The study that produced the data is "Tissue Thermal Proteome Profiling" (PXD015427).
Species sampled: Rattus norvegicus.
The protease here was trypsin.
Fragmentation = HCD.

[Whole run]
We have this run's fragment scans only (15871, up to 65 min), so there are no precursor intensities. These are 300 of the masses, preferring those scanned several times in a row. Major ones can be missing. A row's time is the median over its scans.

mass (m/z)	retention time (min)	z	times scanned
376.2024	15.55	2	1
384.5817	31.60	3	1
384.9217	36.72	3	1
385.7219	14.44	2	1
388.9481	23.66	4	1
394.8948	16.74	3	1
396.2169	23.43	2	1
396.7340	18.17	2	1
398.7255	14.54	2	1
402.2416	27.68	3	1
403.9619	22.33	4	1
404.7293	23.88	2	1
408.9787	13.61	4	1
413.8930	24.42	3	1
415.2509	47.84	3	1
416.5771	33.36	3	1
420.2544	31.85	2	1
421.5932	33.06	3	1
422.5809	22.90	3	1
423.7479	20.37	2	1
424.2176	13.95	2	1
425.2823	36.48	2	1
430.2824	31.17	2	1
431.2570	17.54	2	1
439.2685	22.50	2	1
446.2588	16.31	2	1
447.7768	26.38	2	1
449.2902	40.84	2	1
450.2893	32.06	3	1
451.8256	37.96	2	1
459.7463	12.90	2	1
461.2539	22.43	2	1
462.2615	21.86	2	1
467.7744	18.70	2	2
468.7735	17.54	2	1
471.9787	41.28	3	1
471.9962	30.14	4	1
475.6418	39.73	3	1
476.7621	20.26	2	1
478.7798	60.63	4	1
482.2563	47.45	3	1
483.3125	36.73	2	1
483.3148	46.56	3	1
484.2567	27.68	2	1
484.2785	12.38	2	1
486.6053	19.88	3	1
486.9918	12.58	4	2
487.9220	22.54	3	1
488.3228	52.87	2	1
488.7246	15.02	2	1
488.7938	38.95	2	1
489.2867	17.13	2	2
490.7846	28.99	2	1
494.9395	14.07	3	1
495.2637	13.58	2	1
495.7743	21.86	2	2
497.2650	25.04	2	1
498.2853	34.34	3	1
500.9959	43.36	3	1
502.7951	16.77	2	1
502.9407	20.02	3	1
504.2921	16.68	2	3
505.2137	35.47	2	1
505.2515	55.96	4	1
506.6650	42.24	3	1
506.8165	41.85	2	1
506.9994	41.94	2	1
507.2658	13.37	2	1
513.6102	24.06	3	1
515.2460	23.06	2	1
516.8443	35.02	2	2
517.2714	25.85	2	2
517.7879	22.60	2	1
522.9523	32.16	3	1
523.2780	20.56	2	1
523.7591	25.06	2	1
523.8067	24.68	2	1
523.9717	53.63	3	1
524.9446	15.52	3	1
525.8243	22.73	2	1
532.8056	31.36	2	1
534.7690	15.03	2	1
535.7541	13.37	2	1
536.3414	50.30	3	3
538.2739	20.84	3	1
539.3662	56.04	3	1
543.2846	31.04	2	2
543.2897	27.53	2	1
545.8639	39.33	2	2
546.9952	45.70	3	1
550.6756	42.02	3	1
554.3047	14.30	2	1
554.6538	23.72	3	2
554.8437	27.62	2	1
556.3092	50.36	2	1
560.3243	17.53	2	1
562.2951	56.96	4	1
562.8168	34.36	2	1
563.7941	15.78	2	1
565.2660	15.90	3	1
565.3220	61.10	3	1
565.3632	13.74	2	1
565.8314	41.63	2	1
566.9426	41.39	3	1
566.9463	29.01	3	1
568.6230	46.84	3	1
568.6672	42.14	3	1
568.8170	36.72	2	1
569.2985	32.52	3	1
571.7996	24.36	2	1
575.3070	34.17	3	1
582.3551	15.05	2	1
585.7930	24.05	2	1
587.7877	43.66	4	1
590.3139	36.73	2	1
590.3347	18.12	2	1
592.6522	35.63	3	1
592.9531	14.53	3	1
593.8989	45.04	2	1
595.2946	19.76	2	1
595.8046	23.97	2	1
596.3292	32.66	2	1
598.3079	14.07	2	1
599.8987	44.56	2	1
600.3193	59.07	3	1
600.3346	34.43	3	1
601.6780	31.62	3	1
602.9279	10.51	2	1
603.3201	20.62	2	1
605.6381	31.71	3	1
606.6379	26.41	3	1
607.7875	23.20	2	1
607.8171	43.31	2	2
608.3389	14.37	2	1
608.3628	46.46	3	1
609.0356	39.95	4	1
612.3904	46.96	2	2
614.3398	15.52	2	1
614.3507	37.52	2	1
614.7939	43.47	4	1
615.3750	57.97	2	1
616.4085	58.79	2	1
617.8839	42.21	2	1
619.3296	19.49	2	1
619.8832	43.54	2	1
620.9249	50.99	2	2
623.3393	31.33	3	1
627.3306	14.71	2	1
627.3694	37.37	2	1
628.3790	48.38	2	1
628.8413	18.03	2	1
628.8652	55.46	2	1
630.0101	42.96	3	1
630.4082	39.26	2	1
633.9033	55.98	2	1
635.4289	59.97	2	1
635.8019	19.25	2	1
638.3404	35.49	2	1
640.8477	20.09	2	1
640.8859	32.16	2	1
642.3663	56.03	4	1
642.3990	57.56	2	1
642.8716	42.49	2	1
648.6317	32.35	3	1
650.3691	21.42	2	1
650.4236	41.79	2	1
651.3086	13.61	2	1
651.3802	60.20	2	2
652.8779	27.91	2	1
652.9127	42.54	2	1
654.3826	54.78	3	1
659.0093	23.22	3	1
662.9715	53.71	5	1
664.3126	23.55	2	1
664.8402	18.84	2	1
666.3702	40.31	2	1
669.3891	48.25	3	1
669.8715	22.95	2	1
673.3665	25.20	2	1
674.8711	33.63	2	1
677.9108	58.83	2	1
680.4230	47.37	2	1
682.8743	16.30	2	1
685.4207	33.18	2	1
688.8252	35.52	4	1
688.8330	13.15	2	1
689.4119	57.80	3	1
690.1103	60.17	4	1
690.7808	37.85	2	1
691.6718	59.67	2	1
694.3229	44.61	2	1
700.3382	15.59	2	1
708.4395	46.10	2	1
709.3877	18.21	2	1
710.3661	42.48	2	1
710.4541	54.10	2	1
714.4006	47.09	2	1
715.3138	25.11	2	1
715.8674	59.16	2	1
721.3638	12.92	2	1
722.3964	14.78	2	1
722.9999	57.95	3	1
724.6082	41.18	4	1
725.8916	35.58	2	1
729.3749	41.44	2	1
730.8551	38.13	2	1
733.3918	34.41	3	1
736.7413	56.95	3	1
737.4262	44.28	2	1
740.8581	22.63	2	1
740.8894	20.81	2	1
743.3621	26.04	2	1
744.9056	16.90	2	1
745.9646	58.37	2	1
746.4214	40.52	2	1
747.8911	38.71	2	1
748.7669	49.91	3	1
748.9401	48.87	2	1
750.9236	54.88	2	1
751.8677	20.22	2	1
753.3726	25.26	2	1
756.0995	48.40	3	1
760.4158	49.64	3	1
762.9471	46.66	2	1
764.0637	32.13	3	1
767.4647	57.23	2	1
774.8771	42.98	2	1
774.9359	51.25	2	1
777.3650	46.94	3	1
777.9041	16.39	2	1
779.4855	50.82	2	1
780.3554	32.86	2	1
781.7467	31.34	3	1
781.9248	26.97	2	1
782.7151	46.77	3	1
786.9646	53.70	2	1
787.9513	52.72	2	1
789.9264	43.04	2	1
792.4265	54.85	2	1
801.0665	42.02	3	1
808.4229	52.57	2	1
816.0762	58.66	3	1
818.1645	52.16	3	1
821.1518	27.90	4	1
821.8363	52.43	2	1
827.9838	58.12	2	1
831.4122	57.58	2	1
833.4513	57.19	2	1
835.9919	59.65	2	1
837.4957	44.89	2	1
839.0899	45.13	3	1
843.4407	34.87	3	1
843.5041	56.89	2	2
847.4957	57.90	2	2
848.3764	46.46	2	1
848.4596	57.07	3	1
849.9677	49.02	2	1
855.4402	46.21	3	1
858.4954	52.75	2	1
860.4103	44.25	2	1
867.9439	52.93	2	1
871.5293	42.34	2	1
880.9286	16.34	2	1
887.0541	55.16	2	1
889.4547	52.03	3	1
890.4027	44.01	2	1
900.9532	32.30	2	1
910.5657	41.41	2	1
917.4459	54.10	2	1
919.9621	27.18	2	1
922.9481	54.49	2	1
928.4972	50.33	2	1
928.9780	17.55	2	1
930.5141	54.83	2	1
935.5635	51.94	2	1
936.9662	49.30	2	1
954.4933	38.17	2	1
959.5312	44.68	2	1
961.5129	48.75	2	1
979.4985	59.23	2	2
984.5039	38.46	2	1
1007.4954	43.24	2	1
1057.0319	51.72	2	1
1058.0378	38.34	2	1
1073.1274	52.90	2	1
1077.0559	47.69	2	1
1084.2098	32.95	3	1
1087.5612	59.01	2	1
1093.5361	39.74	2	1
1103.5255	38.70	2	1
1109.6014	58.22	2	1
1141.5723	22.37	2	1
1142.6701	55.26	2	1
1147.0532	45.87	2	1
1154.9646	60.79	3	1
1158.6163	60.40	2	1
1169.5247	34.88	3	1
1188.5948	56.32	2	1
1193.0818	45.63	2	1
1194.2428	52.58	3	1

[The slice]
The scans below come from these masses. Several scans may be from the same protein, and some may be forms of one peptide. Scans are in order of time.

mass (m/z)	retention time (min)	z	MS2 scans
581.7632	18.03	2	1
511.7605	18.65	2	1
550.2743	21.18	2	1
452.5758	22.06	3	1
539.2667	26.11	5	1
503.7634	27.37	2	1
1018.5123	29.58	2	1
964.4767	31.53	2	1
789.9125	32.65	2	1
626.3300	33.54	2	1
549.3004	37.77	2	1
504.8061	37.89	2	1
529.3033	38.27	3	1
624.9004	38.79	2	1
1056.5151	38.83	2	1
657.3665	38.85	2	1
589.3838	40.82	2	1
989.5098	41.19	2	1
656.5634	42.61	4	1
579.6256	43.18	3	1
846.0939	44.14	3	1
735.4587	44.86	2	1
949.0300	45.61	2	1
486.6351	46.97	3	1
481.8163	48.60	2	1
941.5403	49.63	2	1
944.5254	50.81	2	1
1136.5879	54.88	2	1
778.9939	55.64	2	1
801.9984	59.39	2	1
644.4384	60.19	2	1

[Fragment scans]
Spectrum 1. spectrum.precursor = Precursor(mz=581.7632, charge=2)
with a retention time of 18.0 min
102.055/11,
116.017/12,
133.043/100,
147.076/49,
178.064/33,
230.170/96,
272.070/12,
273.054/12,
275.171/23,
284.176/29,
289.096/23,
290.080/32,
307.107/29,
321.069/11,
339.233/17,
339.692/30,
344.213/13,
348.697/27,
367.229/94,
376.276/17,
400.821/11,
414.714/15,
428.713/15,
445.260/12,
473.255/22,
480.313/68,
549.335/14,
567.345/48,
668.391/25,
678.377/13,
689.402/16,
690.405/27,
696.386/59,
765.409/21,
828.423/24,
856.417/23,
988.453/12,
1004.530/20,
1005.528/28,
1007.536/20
Assigned peaks:
147.08  y_1+
307.11  y_2+
367.23  b_1+
480.31  b_2+
567.35  b_3+
696.39  b_4+
348.70  b_4++
856.42  b_5+
428.71  b_5++
289.10  y_2-H2O+
290.08  y_2-NH3+
549.34  b_3-H2O+
678.38  b_4-H2O+
339.69  b_4-H2O++
339.23  a_1+
668.39  a_4+
828.42  a_5+
321.07  internal C[+57.0215]C[+57.0215]
102.06  imm E
133.04  imm C(cam)
230.17  intact tag
Call: [+229.1629]-HLSEC[+57.0215]C[+57.0215]Q [0.99]
From: TNFAIP3-interacting protein 2 (Tnip2, A6IK30)

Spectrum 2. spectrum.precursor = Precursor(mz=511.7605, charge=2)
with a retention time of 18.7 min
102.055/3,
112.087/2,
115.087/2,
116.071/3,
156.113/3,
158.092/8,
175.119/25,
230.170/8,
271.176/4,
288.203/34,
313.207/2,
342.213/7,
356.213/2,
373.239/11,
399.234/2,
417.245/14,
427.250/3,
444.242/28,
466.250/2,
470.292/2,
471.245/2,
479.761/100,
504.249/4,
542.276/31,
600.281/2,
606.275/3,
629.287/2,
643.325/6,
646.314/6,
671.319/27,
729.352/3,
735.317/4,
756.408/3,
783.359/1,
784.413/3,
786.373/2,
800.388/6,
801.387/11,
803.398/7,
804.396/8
Assigned peaks:
175.12  y_1+
288.20  y_2+
417.25  y_3+
646.31  y_6+
606.28  b_4+
735.32  b_5+
158.09  y_1-NH3+
271.18  y_2-NH3+
399.23  y_3-H2O+
629.29  y_6-NH3+
542.28  b_4-CH4SO+
671.32  b_5-CH4SO+
479.76  parent-CH4SO++
102.06  imm E
112.09  imm R-NH3
230.17  intact tag
Call: [+229.1629]-M[+15.9949]GDGELR [0.95]
From: LRRGT00197 (rCG_65847, F7F2Z6)

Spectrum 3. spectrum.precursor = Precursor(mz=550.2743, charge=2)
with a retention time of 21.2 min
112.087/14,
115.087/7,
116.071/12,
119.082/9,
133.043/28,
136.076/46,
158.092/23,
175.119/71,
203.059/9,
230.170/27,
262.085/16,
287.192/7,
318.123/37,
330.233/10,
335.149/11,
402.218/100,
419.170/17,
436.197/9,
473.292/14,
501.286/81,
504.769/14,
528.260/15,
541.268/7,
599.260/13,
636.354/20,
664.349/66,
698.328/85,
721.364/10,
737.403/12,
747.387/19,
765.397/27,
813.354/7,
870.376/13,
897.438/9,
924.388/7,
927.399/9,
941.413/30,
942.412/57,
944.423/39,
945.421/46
Assigned peaks:
175.12  y_1+
335.15  y_2+
436.20  y_3+
599.26  y_4+
698.33  y_5+
813.35  y_6+
287.19  b_1+
402.22  b_2+
501.29  b_3+
664.35  b_4+
765.40  b_5+
158.09  y_1-NH3+
318.12  y_2-NH3+
419.17  y_3-NH3+
747.39  b_5-H2O+
473.29  a_3+
636.35  a_4+
737.40  a_5+
541.27  parent-H2O++
262.09  internal TC[+57.0215]
112.09  imm R-NH3
133.04  imm C(cam)
136.08  imm Y
230.17  intact tag
Call: [+229.1629]-GDVYTC[+57.0215]R [0.99]
From: MHC class II antigen (RT1-Bu beta, Q70RH8)

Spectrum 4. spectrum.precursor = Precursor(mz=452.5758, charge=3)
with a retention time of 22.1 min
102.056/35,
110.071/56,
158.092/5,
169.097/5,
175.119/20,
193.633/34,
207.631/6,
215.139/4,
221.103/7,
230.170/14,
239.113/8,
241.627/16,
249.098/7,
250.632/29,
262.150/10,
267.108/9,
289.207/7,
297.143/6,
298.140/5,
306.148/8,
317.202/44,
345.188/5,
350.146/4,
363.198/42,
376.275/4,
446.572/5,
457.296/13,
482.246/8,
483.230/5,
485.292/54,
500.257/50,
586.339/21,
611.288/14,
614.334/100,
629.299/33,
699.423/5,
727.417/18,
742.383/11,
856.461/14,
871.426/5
Assigned peaks:
175.12  y_1+
262.15  y_2+
363.20  y_3+
500.26  y_4+
250.63  y_4++
629.30  y_5+
742.38  y_6+
871.43  y_7+
317.20  b_1+
485.29  b_3+
614.33  b_4+
727.42  b_5+
856.46  b_6+
158.09  y_1-NH3+
345.19  y_3-H2O+
482.25  y_4-H2O+
483.23  y_4-NH3+
241.63  y_4-H2O++
611.29  y_5-H2O+
306.15  y_5-H2O++
289.21  a_1+
457.30  a_3+
586.34  a_4+
699.42  a_5+
446.57  parent-H2O+++
169.10  internal PA
221.10  internal HT-H2O
239.11  internal HT
249.10  internal EH-H2O
267.11  internal EH
298.14  internal PAE
102.06  imm E
110.07  imm H
230.17  intact tag
Call: [+229.1629]-SPAELEHTSR [0.99]
From: TNFAIP3-interacting protein 2 (Tnip2, A6IK30)

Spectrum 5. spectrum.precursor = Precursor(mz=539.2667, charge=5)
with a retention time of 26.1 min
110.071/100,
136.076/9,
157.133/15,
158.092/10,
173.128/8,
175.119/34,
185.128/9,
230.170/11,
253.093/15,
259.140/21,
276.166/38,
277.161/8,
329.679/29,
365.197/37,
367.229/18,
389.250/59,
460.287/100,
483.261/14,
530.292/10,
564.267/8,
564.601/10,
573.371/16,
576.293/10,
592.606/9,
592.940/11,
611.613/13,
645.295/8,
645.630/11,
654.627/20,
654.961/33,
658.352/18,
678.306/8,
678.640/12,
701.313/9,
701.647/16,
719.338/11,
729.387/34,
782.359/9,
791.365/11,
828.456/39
Assigned peaks:
175.12  y_1+
276.17  y_2+
389.25  y_3+
460.29  y_4+
573.37  y_5+
367.23  b_1+
530.29  b_2+
658.35  b_3+
329.68  b_3++
729.39  b_4+
365.20  b_4++
828.46  b_5+
483.26  b_6++
576.29  b_8++
719.34  b_11++
791.37  b_13++
592.61  b_15+++
611.61  b_16+++
654.63  b_17+++
678.31  b_18+++
158.09  y_1-NH3+
259.14  y_2-NH3+
782.36  b_13-H2O++
157.13  internal LA-CO
185.13  internal LA
253.09  internal HD
110.07  imm H
136.08  imm Y
230.17  intact tag
592.94  b_15+++ iso1
654.96  b_17+++ iso1
678.64  b_18+++ iso1
Call: [+229.1629]-HYQAVHDAGNDSGHGGEASLALTR [0.99]
From: Early endosome antigen 1 (Eea1, A0A8I6AIN6)

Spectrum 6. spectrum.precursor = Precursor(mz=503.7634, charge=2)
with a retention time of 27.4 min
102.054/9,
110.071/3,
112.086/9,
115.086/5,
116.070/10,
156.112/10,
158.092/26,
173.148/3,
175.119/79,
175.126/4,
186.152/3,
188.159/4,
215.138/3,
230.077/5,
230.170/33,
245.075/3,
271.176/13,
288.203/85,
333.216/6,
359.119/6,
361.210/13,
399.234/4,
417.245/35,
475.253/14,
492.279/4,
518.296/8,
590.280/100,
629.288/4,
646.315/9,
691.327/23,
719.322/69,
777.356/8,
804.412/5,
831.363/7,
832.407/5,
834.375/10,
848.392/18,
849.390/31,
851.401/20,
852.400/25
Assigned peaks:
175.12  y_1+
288.20  y_2+
417.25  y_3+
646.32  y_6+
361.21  b_1+
475.25  b_3+
590.28  b_4+
719.32  b_5+
832.41  b_6+
158.09  y_1-NH3+
271.18  y_2-NH3+
399.23  y_3-H2O+
629.29  y_6-NH3+
333.22  a_1+
691.33  a_5+
804.41  a_6+
230.08  internal GGD
245.08  internal DE
359.12  internal GGDE
102.05  imm E
112.09  imm R-NH3
230.17  intact tag
Call: [+229.1629]-MGGDELR [0.60] or [+229.1629]-MGDGELR [0.15] or something else [0.25]

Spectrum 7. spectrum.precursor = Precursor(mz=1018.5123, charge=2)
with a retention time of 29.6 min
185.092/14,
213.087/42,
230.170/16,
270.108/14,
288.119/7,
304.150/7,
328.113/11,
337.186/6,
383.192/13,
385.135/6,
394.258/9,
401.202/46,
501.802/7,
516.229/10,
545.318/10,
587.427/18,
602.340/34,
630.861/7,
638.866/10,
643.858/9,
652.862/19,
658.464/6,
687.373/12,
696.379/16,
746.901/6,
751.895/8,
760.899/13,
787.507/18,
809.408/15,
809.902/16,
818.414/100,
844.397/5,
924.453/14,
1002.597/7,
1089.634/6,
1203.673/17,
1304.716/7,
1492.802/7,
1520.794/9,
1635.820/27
Assigned peaks:
304.15  y_3+
401.20  y_4+
516.23  y_5+
587.43  b_1+
658.46  b_2+
787.51  b_3+
1002.60  b_6+
1089.63  b_7+
1203.67  b_8+
602.34  b_8++
1304.72  b_9+
652.86  b_9++
696.38  b_10++
1520.79  b_11+
760.90  b_11++
1635.82  b_12+
818.41  b_12++
924.45  b_14++
383.19  y_4-H2O+
643.86  b_9-H2O++
687.37  b_10-H2O++
751.90  b_11-H2O++
809.41  b_12-H2O++
809.90  b_12-NH3++
1492.80  a_11+
185.09  internal DP-CO
213.09  internal DP
270.11  internal PDG
328.11  internal DPD
385.14  internal DPDG
230.17  intact tag
Call: [+229.1629]-K[+229.1629]AEGGTSNTSEDPDGI [0.99]
From: Zinc finger protein 183 (Rnf113a2, A0A8I5ZN54)

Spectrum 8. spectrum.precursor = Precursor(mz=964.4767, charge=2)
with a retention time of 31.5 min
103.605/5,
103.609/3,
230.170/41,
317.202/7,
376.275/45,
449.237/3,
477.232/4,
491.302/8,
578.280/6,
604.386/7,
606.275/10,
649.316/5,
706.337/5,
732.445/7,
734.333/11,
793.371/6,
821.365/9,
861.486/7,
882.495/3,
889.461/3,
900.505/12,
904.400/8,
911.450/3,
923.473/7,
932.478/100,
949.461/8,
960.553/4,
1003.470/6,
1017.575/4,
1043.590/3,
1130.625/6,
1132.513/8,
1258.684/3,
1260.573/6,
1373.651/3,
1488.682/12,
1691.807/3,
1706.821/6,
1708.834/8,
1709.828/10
Assigned peaks:
376.28  y_1+
491.30  y_2+
604.39  y_3+
732.45  y_4+
861.49  y_5+
960.55  y_6+
317.20  b_1+
477.23  b_2+
606.28  b_3+
734.33  b_4+
821.37  b_5+
1043.59  y_7-CH4SO+
1130.63  y_8-CH4SO+
1258.68  y_9-CH4SO+
904.40  b_6-CH4SO+
1003.47  b_7-CH4SO+
1132.51  b_8-CH4SO+
1260.57  b_9-CH4SO+
1373.65  b_10-CH4SO+
1488.68  b_11-CH4SO+
449.24  a_2+
578.28  a_3+
706.34  a_4+
793.37  a_5+
932.48  parent-CH4SO++
230.17  intact tag
Call: [+229.1629]-SC[+57.0215]EQSM[+15.9949]VEQLDK[+229.1629] [0.99]
From: BRCA2 and CDKN1A interacting protein (Bccip, D3ZB65)

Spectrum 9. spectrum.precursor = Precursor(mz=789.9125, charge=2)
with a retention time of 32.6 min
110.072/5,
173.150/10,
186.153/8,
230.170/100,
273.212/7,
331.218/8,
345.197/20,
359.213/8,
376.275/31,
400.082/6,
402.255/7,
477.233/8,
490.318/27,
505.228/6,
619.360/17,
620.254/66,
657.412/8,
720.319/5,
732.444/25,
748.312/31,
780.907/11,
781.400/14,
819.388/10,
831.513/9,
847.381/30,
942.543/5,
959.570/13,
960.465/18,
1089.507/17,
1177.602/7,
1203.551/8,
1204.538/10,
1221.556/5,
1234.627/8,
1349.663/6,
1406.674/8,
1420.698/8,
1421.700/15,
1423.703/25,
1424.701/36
Assigned peaks:
376.28  y_1+
490.32  y_2+
619.36  y_3+
732.44  y_4+
831.51  y_5+
959.57  y_6+
1234.63  y_8+
345.20  b_1+
505.23  b_2+
620.25  b_3+
748.31  b_4+
847.38  b_5+
960.47  b_6+
1089.51  b_7+
1203.55  b_8+
942.54  y_6-NH3+
477.23  a_2+
720.32  a_4+
819.39  a_5+
780.91  parent-H2O++
781.40  parent-NH3++
230.17  intact tag
Call: [+229.1629]-DC[+57.0215]DQVLENK[+229.1629] [0.99]
From: Histidine protein methyltransferase 1 homolog (Mettl18, Q4KM84)

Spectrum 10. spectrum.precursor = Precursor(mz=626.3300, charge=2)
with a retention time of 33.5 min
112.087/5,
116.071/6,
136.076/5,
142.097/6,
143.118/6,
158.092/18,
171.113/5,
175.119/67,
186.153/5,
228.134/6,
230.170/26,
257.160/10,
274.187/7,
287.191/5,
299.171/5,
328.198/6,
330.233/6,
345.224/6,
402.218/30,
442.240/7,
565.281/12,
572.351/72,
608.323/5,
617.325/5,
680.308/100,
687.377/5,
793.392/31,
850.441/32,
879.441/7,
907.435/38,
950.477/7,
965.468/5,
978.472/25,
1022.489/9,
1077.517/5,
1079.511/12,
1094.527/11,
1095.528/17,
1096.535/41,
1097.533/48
Assigned peaks:
175.12  y_1+
274.19  y_2+
345.22  y_3+
572.35  y_5+
687.38  y_6+
850.44  y_7+
965.47  y_8+
287.19  b_1+
402.22  b_2+
565.28  b_3+
680.31  b_4+
793.39  b_5+
907.44  b_6+
978.47  b_7+
158.09  y_1-NH3+
257.16  y_2-NH3+
328.20  y_3-NH3+
442.24  y_4-NH3+
879.44  a_6+
950.48  a_7+
617.33  parent-H2O++
143.12  internal AV-CO
171.11  internal AV
228.13  internal LN
299.17  internal LNA
112.09  imm R-NH3
136.08  imm Y
230.17  intact tag
Call: [+229.1629]-GDYDLNAVR [0.99]
From: Transcription factor p65 (Rela, Q7TQN4)

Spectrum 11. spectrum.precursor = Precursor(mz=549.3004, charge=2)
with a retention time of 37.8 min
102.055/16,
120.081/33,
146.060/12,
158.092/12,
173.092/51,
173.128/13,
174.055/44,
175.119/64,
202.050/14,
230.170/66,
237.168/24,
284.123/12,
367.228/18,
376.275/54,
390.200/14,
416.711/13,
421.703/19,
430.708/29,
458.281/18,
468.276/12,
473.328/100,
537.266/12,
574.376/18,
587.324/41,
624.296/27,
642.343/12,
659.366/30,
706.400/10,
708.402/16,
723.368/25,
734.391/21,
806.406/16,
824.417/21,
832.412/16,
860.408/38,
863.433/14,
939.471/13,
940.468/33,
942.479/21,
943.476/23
Assigned peaks:
175.12  y_1+
708.40  y_6+
390.20  b_1+
537.27  b_2+
624.30  b_3+
723.37  b_4+
824.42  b_5+
158.09  y_1-NH3+
806.41  b_5-H2O+
120.08  imm F
230.17  intact tag
Call: [+229.1629]-C[+57.0215]FSVTVR [0.99]
From: Early endosome antigen 1 (Eea1, A0A8I6AIN6)

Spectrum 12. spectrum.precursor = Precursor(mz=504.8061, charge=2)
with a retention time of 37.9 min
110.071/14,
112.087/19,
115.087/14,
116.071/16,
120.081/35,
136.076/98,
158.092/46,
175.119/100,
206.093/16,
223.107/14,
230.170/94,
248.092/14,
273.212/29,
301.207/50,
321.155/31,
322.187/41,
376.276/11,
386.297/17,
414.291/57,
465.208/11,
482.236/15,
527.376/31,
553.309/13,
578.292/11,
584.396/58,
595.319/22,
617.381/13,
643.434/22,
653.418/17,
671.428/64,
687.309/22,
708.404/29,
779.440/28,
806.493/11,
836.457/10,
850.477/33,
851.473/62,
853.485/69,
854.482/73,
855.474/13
Assigned peaks:
175.12  y_1+
482.24  y_4+
595.32  y_5+
708.40  y_6+
301.21  b_1+
414.29  b_2+
527.38  b_3+
584.40  b_4+
671.43  b_5+
158.09  y_1-NH3+
321.16  y_2-NH3+
465.21  y_4-NH3+
578.29  y_5-NH3+
653.42  b_5-H2O+
273.21  a_1+
386.30  a_2+
643.43  a_5+
112.09  imm R-NH3
136.08  imm Y
230.17  intact tag
Call: [+229.1629]-AILGSYR [0.99]
From: Protein capicua homolog (Cic, A0A8I6APH0)

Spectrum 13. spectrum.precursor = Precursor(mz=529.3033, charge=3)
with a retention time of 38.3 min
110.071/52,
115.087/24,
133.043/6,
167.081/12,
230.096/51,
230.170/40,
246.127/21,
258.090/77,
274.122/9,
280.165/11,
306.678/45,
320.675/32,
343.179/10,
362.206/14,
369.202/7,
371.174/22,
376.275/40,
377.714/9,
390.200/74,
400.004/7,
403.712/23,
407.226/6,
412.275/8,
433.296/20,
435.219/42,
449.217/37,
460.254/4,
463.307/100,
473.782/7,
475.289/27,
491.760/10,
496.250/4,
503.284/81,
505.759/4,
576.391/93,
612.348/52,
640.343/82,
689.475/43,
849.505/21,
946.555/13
Assigned peaks:
376.28  y_1+
463.31  y_2+
576.39  y_3+
689.48  y_4+
849.51  y_5+
946.56  y_6+
473.78  y_6++
390.20  b_1+
503.28  b_2+
640.34  b_3+
320.68  b_3++
369.20  b_4++
449.22  b_5++
505.76  b_6++
362.21  a_1+
475.29  a_2+
612.35  a_3+
230.10  internal PC[+57.0215]-CO
246.13  internal C[+57.0215]I-CO
258.09  internal PC[+57.0215]
274.12  internal C[+57.0215]I
371.17  internal PC[+57.0215]I
110.07  imm H
133.04  imm C(cam)
230.17  intact tag
Call: [+229.1629]-C[+57.0215]LHPC[+57.0215]IISK[+229.1629] [0.99]
From: Cfh protein (Cfhr2l1, Q5FVP9)

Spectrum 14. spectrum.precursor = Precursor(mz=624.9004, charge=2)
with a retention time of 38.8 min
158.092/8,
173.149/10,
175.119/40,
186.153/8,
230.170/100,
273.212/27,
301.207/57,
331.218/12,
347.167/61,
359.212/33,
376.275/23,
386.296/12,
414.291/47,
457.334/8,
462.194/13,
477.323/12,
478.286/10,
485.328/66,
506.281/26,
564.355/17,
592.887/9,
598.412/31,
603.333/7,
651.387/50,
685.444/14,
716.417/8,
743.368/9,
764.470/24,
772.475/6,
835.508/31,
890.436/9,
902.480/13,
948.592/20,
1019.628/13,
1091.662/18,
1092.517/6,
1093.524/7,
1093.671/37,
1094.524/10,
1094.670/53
Assigned peaks:
376.28  y_1+
477.32  y_2+
564.36  y_3+
651.39  y_4+
764.47  y_5+
835.51  y_6+
948.59  y_7+
301.21  b_1+
414.29  b_2+
485.33  b_3+
598.41  b_4+
685.44  b_5+
772.48  b_6+
273.21  a_1+
386.30  a_2+
457.33  a_3+
230.17  intact tag
Call: [+229.1629]-ALAISSTK[+229.1629] [0.99]
From: 3-oxoacyl-[acyl-carrier-protein] synthase, mitochondrial (Oxsm, G3V6R7)

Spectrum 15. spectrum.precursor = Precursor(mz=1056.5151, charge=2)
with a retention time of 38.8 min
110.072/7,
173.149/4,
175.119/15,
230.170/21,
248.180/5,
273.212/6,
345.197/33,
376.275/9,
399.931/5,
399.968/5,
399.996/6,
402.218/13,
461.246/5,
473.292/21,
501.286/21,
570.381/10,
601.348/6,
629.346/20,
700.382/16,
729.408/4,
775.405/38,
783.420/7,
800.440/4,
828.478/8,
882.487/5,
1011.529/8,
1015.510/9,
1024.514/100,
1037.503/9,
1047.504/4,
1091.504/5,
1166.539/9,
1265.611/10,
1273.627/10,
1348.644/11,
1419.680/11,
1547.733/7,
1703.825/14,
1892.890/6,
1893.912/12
Assigned peaks: nothing assigned
Call: no confident match

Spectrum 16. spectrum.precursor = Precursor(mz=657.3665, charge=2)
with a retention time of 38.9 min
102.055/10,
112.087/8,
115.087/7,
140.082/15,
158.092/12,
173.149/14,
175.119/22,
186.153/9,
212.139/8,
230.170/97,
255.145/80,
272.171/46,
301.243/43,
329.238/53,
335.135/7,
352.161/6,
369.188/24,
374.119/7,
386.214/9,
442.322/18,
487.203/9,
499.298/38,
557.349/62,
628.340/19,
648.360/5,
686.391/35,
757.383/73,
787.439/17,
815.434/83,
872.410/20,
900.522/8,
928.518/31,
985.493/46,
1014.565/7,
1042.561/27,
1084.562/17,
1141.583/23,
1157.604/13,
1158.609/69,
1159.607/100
Assigned peaks:
175.12  y_1+
272.17  y_2+
386.21  y_3+
499.30  y_4+
628.34  y_5+
757.38  y_6+
872.41  y_7+
985.49  y_8+
329.24  b_1+
442.32  b_2+
557.35  b_3+
686.39  b_4+
815.43  b_5+
928.52  b_6+
1042.56  b_7+
158.09  y_1-NH3+
255.15  y_2-NH3+
369.19  y_3-NH3+
301.24  a_1+
787.44  a_5+
900.52  a_6+
1014.57  a_7+
648.36  parent-H2O++
374.12  internal DEE
487.20  internal IDEE
102.06  imm E
112.09  imm R-NH3
230.17  intact tag
Call: [+229.1629]-VIDEELNPR [0.99]
From: a variant or close relative of Extended synaptotagmin-1 (Esyt1, Q9Z1X1)

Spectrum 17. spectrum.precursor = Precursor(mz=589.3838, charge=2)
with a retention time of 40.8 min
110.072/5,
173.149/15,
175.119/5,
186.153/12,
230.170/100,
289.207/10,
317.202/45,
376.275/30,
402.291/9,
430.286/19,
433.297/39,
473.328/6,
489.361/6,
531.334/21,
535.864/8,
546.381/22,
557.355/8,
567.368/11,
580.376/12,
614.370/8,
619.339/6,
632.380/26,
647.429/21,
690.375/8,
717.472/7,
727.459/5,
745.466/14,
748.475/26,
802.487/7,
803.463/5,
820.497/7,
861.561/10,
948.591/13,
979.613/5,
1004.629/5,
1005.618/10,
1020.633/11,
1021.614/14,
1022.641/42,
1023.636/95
Assigned peaks:
376.28  y_1+
433.30  y_2+
546.38  y_3+
647.43  y_4+
748.48  y_5+
861.56  y_6+
317.20  b_1+
430.29  b_2+
531.33  b_3+
632.38  b_4+
745.47  b_5+
802.49  b_6+
614.37  b_4-H2O+
727.46  b_5-H2O+
289.21  a_1+
402.29  a_2+
717.47  a_5+
580.38  parent-H2O++
230.17  intact tag
Call: [+229.1629]-SLTTLGK[+229.1629] [0.99]
From: Kinesin-like protein KIF1C (Kif1c, O35787) (or a close relative)

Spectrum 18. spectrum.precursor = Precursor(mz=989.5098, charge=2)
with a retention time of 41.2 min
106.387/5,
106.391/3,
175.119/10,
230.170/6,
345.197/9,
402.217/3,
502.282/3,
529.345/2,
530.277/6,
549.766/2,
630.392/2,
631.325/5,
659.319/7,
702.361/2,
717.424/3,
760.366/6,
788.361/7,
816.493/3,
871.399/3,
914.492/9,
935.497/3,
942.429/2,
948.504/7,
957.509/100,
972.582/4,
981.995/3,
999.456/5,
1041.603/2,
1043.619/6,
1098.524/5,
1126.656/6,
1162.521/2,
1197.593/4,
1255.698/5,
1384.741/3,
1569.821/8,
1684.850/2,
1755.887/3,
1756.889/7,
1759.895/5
Assigned peaks:
175.12  y_1+
529.35  y_4+
630.39  y_5+
717.42  y_6+
816.49  y_7+
972.58  y_9+
1043.62  y_10+
345.20  b_1+
402.22  b_2+
530.28  b_3+
659.32  b_4+
788.36  b_5+
1162.52  b_9+
1126.66  y_11-CH4SO+
1255.70  y_12-CH4SO+
1384.74  y_13-CH4SO+
1569.82  y_15-CH4SO+
871.40  b_6-CH4SO+
942.43  b_7-CH4SO+
999.46  b_8-CH4SO+
1098.52  b_9-CH4SO+
1197.59  b_10-CH4SO+
502.28  a_3+
631.33  a_4+
760.37  a_5+
957.51  parent-CH4SO++
230.17  intact tag
Call: [+229.1629]-N[+0.9840]GQEEM[+15.9949]AGVVSTQLIR [0.99]
From: MHC class II antigen (RT1-Bu beta, Q70RH8)

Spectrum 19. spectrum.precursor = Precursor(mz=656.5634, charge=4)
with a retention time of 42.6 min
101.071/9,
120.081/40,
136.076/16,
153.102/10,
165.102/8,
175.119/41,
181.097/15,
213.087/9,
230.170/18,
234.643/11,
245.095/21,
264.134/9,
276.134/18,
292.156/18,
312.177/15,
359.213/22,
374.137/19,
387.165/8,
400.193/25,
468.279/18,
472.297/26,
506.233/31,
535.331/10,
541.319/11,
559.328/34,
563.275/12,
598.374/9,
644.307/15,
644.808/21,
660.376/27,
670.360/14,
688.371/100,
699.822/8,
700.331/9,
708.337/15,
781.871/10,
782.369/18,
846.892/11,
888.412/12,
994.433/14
Assigned peaks:
175.12  y_1+
312.18  y_2+
468.28  y_3+
234.64  y_3++
292.16  y_4++
400.19  y_6++
506.23  y_8++
644.31  y_10++
708.34  y_11++
781.87  y_12++
359.21  b_1+
472.30  b_2+
559.33  b_3+
688.37  b_4+
994.43  y_8-NH3+
699.82  y_11-NH3++
541.32  b_3-H2O+
670.36  b_4-H2O+
660.38  a_4+
213.09  internal PD
245.10  internal PM[+15.9949]
276.13  internal FQ
374.14  internal EPM[+15.9949]
387.17  internal DDR
101.07  imm Q
120.08  imm F
136.08  imm Y
230.17  intact tag
644.81  y_10++ iso1
782.37  y_12++ iso1
Call: [+229.1629]-ELSEPM[+15.9949]EFQYLPDTDDRHR [0.99]
From: Transcription factor p65 (Rela, Q7TQN4)

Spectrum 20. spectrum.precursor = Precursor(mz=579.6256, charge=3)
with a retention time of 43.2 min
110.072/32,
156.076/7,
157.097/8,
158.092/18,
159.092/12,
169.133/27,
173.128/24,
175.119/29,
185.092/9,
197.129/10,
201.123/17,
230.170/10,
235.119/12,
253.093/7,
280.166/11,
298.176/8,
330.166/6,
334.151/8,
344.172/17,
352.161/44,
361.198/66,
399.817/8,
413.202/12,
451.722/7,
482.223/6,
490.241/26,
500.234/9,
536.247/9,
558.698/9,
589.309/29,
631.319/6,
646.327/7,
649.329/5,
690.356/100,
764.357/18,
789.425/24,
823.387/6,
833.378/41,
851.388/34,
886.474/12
Assigned peaks:
175.12  y_1+
361.20  y_2+
490.24  y_3+
589.31  y_4+
690.36  y_5+
789.43  y_6+
886.47  y_7+
352.16  b_3+
536.25  b_5+
649.33  b_6+
764.36  b_7+
851.39  b_8+
158.09  y_1-NH3+
344.17  y_2-NH3+
334.15  b_3-H2O+
631.32  b_6-H2O+
833.38  b_8-H2O+
157.10  internal PS-CO
169.13  internal PV-CO
173.13  internal SL-CO
185.09  internal PS
197.13  internal PV
201.12  internal SL
235.12  internal HP
253.09  internal DH
280.17  internal PSL-H2O
298.18  internal PSL
330.17  internal TVE
413.20  internal PSLD
500.23  internal PSLDS
110.07  imm H
159.09  imm W
Call: VDHPSLDSPVTVEWR [0.99]
From: MHC class II antigen (RT1-Bu beta, Q70RH8)

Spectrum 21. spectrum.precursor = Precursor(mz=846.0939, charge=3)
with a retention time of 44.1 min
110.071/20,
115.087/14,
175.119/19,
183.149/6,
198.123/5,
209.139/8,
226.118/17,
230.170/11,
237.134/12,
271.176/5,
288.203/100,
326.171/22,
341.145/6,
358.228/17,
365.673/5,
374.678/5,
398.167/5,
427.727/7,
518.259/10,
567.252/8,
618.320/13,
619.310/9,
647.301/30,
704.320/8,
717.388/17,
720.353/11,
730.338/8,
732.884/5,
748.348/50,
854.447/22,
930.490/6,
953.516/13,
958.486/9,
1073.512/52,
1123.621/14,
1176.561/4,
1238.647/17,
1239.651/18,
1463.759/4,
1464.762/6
Assigned peaks:
175.12  y_1+
288.20  y_2+
618.32  y_5+
717.39  y_6+
854.45  y_7+
427.73  y_7++
953.52  y_8+
1123.62  y_10+
1238.65  y_11+
1463.76  y_13+
358.23  b_1+
518.26  b_2+
647.30  b_3+
748.35  b_4+
958.49  b_6+
1073.51  b_7+
271.18  y_2-NH3+
730.34  b_4-H2O+
619.31  a_3+
720.35  a_4+
930.49  a_6+
198.12  internal PQ-CO
209.14  internal VH-CO
226.12  internal PQ
237.13  internal VH
326.17  internal PLD
341.15  internal DPQ
398.17  internal PQN[+0.9840]G
110.07  imm H
230.17  intact tag
1239.65  y_11+ iso1
1464.76  y_13+ iso1
Call: [+229.1629]-QC[+57.0215]ETPLDPQN[+0.9840]GIVHVNTDIR [0.99]
From: Complement component receptor 1-like protein (Cr1l, Q63135)

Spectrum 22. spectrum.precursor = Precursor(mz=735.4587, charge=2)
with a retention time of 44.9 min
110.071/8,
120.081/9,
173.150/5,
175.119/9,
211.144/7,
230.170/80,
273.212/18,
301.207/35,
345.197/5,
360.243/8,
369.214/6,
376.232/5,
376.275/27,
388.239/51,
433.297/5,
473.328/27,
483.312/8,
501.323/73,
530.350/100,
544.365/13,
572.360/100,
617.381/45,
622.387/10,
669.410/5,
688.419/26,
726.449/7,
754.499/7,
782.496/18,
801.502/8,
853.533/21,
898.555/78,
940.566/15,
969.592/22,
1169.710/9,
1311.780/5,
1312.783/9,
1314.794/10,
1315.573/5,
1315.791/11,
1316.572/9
Assigned peaks:
376.28  y_1+
433.30  y_2+
530.35  y_3+
617.38  y_4+
688.42  y_5+
801.50  y_6+
898.56  y_7+
969.59  y_8+
1169.71  y_10+
301.21  b_1+
388.24  b_2+
501.32  b_3+
572.36  b_4+
669.41  b_5+
782.50  b_6+
853.53  b_7+
940.57  b_8+
483.31  b_3-H2O+
273.21  a_1+
360.24  a_2+
473.33  a_3+
544.37  a_4+
754.50  a_6+
726.45  parent-H2O++
211.14  internal PL
369.21  internal SLAP
230.17  intact tag
Call: [+229.1629]-ASLAPLASPGK[+229.1629] [0.99]
From: Rab11 family-interacting protein 5 (Rab11fip5, A0A0G2K1W1)

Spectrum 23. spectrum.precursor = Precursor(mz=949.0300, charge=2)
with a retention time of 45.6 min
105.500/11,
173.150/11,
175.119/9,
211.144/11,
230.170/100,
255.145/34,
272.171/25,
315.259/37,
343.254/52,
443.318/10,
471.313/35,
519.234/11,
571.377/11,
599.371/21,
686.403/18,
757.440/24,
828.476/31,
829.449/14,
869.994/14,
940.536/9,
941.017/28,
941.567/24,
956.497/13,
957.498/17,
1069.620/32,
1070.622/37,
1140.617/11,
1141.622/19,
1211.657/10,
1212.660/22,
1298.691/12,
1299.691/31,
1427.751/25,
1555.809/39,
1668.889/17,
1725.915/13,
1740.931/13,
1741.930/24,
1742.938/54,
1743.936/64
Assigned peaks:
175.12  y_1+
272.17  y_2+
519.23  y_4+
956.50  y_8+
1140.62  y_10+
1211.66  y_11+
1298.69  y_12+
343.25  b_1+
471.31  b_2+
599.37  b_3+
686.40  b_4+
757.44  b_5+
828.48  b_6+
941.57  b_7+
1069.62  b_8+
255.15  y_2-NH3+
315.26  a_1+
443.32  a_2+
571.38  a_3+
211.14  internal PL
230.17  intact tag
1070.62  b_8+ iso1
Call: [+229.1629]-LQQSAAIQPLVSC[+57.0215]PR [0.99]
From: Geranylgeranyl transferase type-2 subunit alpha (Rabggta, Q08602)

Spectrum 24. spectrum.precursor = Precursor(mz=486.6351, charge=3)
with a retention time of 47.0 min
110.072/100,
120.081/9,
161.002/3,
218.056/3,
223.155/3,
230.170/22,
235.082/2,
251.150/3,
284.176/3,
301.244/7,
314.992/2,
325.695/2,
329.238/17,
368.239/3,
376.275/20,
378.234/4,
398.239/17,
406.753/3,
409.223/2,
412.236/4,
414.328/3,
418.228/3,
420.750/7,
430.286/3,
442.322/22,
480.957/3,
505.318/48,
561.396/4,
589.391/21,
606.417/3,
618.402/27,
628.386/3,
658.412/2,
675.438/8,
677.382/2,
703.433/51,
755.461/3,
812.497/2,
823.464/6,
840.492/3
Assigned peaks:
376.28  y_1+
505.32  y_2+
618.40  y_3+
755.46  y_4+
378.23  y_4++
329.24  b_1+
442.32  b_2+
589.39  b_3+
703.43  b_4+
840.49  b_5+
420.75  b_5++
823.46  b_5-NH3+
412.24  b_5-NH3++
301.24  a_1+
414.33  a_2+
561.40  a_3+
675.44  a_4+
812.50  a_5+
480.96  parent-NH3+++
223.16  internal HL-CO
251.15  internal HL
110.07  imm H
120.08  imm F
230.17  intact tag
Call: [+229.1629]-VLFNHLEK[+229.1629] [0.99]
From: RNA polymerase II-associated protein 3 (Rpap3, Q68FQ7)

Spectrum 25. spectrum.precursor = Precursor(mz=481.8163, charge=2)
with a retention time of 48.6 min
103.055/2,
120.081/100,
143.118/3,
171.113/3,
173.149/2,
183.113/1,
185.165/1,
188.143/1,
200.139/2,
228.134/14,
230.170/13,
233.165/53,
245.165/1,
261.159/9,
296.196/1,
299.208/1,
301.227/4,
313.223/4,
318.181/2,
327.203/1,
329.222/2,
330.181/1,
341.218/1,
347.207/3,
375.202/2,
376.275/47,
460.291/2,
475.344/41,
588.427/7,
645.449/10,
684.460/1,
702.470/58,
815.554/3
Assigned peaks:
376.28  y_1+
475.34  y_2+
588.43  y_3+
645.45  y_4+
702.47  y_5+
815.55  y_6+
261.16  b_2+
318.18  b_3+
375.20  b_4+
233.17  a_2+
347.21  a_4+
143.12  internal LG-CO
171.11  internal LG
228.13  internal LGG
327.20  internal GGLV
341.22  internal LGGL
120.08  imm F
230.17  intact tag
Call: FLGGLVK[+229.1629] [0.99]
From: Extended synaptotagmin-1 (Esyt1, Q9Z1X1)

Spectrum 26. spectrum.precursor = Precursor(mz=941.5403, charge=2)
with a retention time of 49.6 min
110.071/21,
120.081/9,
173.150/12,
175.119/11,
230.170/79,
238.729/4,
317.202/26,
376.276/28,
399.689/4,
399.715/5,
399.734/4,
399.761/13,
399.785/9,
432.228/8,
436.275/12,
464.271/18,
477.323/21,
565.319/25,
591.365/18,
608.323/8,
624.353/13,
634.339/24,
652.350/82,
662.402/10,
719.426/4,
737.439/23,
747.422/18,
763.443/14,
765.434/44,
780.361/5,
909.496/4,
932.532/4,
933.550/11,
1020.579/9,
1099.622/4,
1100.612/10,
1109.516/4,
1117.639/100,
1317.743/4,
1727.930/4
Assigned peaks:
376.28  y_1+
477.32  y_2+
591.37  y_3+
662.40  y_4+
763.44  y_5+
933.55  y_7+
1020.58  y_8+
1117.64  y_9+
1317.74  y_11+
317.20  b_1+
464.27  b_2+
565.32  b_3+
652.35  b_4+
765.43  b_5+
1099.62  y_9-H2O+
1100.61  y_9-NH3+
634.34  b_4-H2O+
747.42  b_5-H2O+
436.28  a_2+
624.35  a_4+
737.44  a_5+
932.53  parent-H2O++
120.08  imm F
230.17  intact tag
Call: [+229.1629]-SFTSIPSGLTANTK[+229.1629] [0.99]
From: Toll-like receptor 2 (Tlr2, A0ABK0LEB1)

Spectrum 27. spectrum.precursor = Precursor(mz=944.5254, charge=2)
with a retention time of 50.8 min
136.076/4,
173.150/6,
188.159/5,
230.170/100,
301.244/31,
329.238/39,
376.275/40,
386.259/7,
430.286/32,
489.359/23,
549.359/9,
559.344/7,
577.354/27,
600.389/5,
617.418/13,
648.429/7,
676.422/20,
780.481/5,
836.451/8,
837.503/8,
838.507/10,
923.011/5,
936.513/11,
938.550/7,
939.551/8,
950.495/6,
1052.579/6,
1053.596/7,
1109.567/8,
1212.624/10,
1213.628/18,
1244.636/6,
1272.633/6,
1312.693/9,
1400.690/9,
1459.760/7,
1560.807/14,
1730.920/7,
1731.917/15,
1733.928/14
Assigned peaks:
376.28  y_1+
489.36  y_2+
617.42  y_3+
780.48  y_4+
837.50  y_5+
938.55  y_6+
1212.62  y_8+
329.24  b_1+
430.29  b_2+
577.35  b_3+
676.42  b_4+
836.45  b_5+
950.50  b_6+
600.39  y_3-NH3+
559.34  b_3-H2O+
301.24  a_1+
549.36  a_3+
648.43  a_4+
136.08  imm Y
230.17  intact tag
939.55  y_6+ iso1
Call: [+229.1629]-VTFVC[+57.0215]NTGYQLK[+229.1629] [0.99]
From: Complement component receptor 1-like protein (Cr1l, Q63135)

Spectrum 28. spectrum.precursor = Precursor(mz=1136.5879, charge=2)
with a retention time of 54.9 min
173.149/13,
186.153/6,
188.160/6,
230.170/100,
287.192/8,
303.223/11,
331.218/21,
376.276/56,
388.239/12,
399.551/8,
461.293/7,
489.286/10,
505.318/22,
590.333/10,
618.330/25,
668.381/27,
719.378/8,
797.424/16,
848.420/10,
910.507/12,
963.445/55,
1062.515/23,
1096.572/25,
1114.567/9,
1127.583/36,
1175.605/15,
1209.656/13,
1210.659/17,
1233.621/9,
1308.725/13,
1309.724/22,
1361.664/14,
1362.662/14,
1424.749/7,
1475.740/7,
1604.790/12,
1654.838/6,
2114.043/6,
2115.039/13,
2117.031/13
Assigned peaks:
376.28  y_1+
505.32  y_2+
668.38  y_3+
797.42  y_4+
910.51  y_5+
1096.57  y_7+
1209.66  y_8+
1308.73  y_9+
331.22  b_1+
388.24  b_2+
489.29  b_3+
618.33  b_4+
719.38  b_5+
848.42  b_6+
963.45  b_7+
1062.52  b_8+
1175.61  b_9+
1361.66  b_11+
303.22  a_1+
461.29  a_3+
590.33  a_4+
1127.58  parent-NH3++
230.17  intact tag
1210.66  y_8+ iso1
1309.72  y_9+ iso1
1362.66  b_11+ iso1
Call: [+229.1629]-TGTETEDVLGELEYEK[+229.1629] via the M+1 peak [0.99]
From: Protein capicua homolog (Cic, A0A8I6APH0)

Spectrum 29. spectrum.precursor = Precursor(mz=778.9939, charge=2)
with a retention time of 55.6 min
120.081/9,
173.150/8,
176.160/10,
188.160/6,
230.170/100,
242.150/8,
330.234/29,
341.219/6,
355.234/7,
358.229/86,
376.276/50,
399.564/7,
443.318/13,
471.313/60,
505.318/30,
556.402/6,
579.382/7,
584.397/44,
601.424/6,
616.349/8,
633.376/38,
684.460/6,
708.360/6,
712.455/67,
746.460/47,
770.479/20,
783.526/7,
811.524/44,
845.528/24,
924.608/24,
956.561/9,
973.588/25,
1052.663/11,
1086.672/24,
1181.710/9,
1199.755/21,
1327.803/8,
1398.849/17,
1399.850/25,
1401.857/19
Assigned peaks:
376.28  y_1+
505.32  y_2+
633.38  y_3+
746.46  y_4+
845.53  y_5+
973.59  y_6+
1086.67  y_7+
1199.76  y_8+
358.23  b_1+
471.31  b_2+
584.40  b_3+
712.46  b_4+
811.52  b_5+
924.61  b_6+
1052.66  b_7+
1181.71  b_8+
616.35  y_3-NH3+
956.56  y_6-NH3+
330.23  a_1+
443.32  a_2+
556.40  a_3+
684.46  a_4+
783.53  a_5+
770.48  parent-NH3++
242.15  internal LQ
341.22  internal LQV
355.23  internal LLQ
230.17  intact tag
Call: [+229.1629]-QLLQVIQEK[+229.1629] [0.99]
From: ESF1 homolog (Esf1, Q76MT4)

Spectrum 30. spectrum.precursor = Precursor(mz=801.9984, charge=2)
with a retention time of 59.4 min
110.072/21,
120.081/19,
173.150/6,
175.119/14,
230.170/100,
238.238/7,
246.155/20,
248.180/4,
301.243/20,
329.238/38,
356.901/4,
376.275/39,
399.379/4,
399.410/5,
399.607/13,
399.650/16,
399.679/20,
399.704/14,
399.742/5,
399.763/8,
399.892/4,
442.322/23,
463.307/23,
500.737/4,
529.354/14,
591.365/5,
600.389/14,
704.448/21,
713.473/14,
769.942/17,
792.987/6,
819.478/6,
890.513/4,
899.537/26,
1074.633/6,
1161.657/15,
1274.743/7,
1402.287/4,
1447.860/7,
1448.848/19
Assigned peaks:
376.28  y_1+
463.31  y_2+
591.37  y_3+
704.45  y_4+
819.48  y_5+
890.51  y_6+
1074.63  y_8+
1161.66  y_9+
1274.74  y_10+
329.24  b_1+
442.32  b_2+
529.35  b_3+
600.39  b_4+
713.47  b_5+
899.54  b_7+
301.24  a_1+
792.99  parent-H2O++
230.17  intact tag
Call: [+229.1629]-VISALADLQSK[+229.1629] [0.99]
From: Kinesin-like protein KIF1C (Kif1c, O35787)

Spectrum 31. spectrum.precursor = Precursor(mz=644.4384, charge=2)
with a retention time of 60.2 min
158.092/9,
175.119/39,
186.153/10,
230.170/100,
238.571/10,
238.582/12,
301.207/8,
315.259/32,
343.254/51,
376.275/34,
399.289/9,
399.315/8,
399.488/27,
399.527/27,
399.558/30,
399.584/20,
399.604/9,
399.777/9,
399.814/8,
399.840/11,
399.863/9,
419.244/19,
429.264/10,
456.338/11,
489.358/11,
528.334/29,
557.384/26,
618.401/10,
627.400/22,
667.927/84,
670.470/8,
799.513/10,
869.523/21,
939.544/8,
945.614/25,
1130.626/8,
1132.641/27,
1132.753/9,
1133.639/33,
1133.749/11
Assigned peaks:
376.28  y_1+
489.36  y_2+
618.40  y_3+
945.61  y_6+
343.25  b_1+
456.34  b_2+
557.38  b_3+
670.47  b_4+
799.51  b_5+
315.26  a_1+
230.17  intact tag
Call: [+229.1629]-ILTIEIK[+229.1629] [0.99]
From: DnaJ (Hsp40) homolog, subfamily B, member 4 (Dnajb4, A0A9K3Y755)

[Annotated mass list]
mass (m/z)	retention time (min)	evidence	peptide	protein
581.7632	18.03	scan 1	[+229.1629]-HLSEC[+57.0215]C[+57.0215]Q	Tnip2
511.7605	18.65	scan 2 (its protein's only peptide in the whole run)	[+229.1629]-M[+15.9949]GDGELR	LRRGT00197 (F7F2Z6) (rests on one peptide)
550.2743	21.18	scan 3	[+229.1629]-GDVYTC[+57.0215]R	RT1-Bu beta
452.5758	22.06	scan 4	[+229.1629]-SPAELEHTSR	Tnip2
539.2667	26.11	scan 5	[+229.1629]-HYQAVHDAGNDSGHGGEASLALTR	Eea1
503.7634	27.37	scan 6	[+229.1629]-MGGDELR (uncertain)	-
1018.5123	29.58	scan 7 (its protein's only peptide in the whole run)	[+229.1629]-K[+229.1629]AEGGTSNTSEDPDGI	Rnf113a2 (rests on one peptide)
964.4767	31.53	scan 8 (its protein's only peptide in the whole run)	[+229.1629]-SC[+57.0215]EQSM[+15.9949]VEQLDK[+229.1629]	Bccip (rests on one peptide)
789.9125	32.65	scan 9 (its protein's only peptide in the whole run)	[+229.1629]-DC[+57.0215]DQVLENK[+229.1629]	Mettl18 (rests on one peptide)
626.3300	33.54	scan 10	[+229.1629]-GDYDLNAVR	Rela
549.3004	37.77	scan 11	[+229.1629]-C[+57.0215]FSVTVR	Eea1
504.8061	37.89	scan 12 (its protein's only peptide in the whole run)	[+229.1629]-AILGSYR	Cic (rests on one peptide)
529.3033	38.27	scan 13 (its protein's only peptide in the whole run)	[+229.1629]-C[+57.0215]LHPC[+57.0215]IISK[+229.1629]	Cfhr2l1 (rests on one peptide)
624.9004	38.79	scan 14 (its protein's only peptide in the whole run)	[+229.1629]-ALAISSTK[+229.1629]	Oxsm (rests on one peptide)
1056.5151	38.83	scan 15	unlabelled	-
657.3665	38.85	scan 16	[+229.1629]-VIDEELNPR	a variant or close relative of Esyt1
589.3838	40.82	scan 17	[+229.1629]-SLTTLGK[+229.1629]	Kif1c (or a close relative)
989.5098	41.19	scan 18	[+229.1629]-N[+0.9840]GQEEM[+15.9949]AGVVSTQLIR	RT1-Bu beta
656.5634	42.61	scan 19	[+229.1629]-ELSEPM[+15.9949]EFQYLPDTDDRHR	Rela
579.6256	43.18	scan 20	VDHPSLDSPVTVEWR	RT1-Bu beta
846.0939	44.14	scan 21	[+229.1629]-QC[+57.0215]ETPLDPQN[+0.9840]GIVHVNTDIR	Cr1l
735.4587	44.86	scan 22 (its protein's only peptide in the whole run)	[+229.1629]-ASLAPLASPGK[+229.1629]	Rab11fip5 (rests on one peptide)
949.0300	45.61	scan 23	[+229.1629]-LQQSAAIQPLVSC[+57.0215]PR	Rabggta
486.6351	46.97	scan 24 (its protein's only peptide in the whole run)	[+229.1629]-VLFNHLEK[+229.1629]	Rpap3 (rests on one peptide)
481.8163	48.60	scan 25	FLGGLVK[+229.1629]	Esyt1
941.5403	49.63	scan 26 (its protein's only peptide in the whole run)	[+229.1629]-SFTSIPSGLTANTK[+229.1629]	Tlr2 (rests on one peptide)
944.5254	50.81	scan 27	[+229.1629]-VTFVC[+57.0215]NTGYQLK[+229.1629]	Cr1l
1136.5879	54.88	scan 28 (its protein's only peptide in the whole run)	[+229.1629]-TGTETEDVLGELEYEK[+229.1629] via the M+1 peak	Cic (rests on one peptide)
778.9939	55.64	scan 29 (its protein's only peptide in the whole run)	[+229.1629]-QLLQVIQEK[+229.1629]	Esf1 (rests on one peptide)
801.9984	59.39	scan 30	[+229.1629]-VISALADLQSK[+229.1629]	Kif1c
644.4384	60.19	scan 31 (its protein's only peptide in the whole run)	[+229.1629]-ILTIEIK[+229.1629]	Dnajb4 (rests on one peptide)

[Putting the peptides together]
- Scans 1 and 4: 2 peptides of TNFAIP3-interacting protein 2 (Tnip2, A6IK30). These scans cover residues 187-196 and 424-430 of its 430 residues.
- Scans 3, 18 and 20: 3 peptides of MHC class II antigen (RT1-Bu beta, Q70RH8). These scans cover residues 144-159 and 178-199 of its 245 residues.
- Scans 5 and 11: 2 peptides of Early endosome antigen 1 (Eea1, A0A8I6AIN6). These scans cover residues 206-229 and 1511-1517 of its 1558 residues.
- Scans 10 and 19: 2 peptides of Transcription factor p65 (Rela, Q7TQN4). These scans cover residues 150-158 and 279-297 of its 550 residues.
- Scans 12 and 28: 2 peptides of Protein capicua homolog (Cic, A0A8I6APH0). These scans cover residues 2290-2296 and 2347-2362 of its 2513 residues.
- Scans 16 and 25: 2 peptides of Extended synaptotagmin-1 (Esyt1, Q9Z1X1) or of its close relatives.
- Scans 17 and 30: 2 peptides of Kinesin-like protein KIF1C (Kif1c, O35787). These scans cover residues 273-290 of its 1097 residues. 1 of the peptides could also come from a close relative.
- Scans 21 and 27: 2 peptides of Complement component receptor 1-like protein (Cr1l, Q63135). These scans cover residues 98-117 and 318-329 of its 559 residues.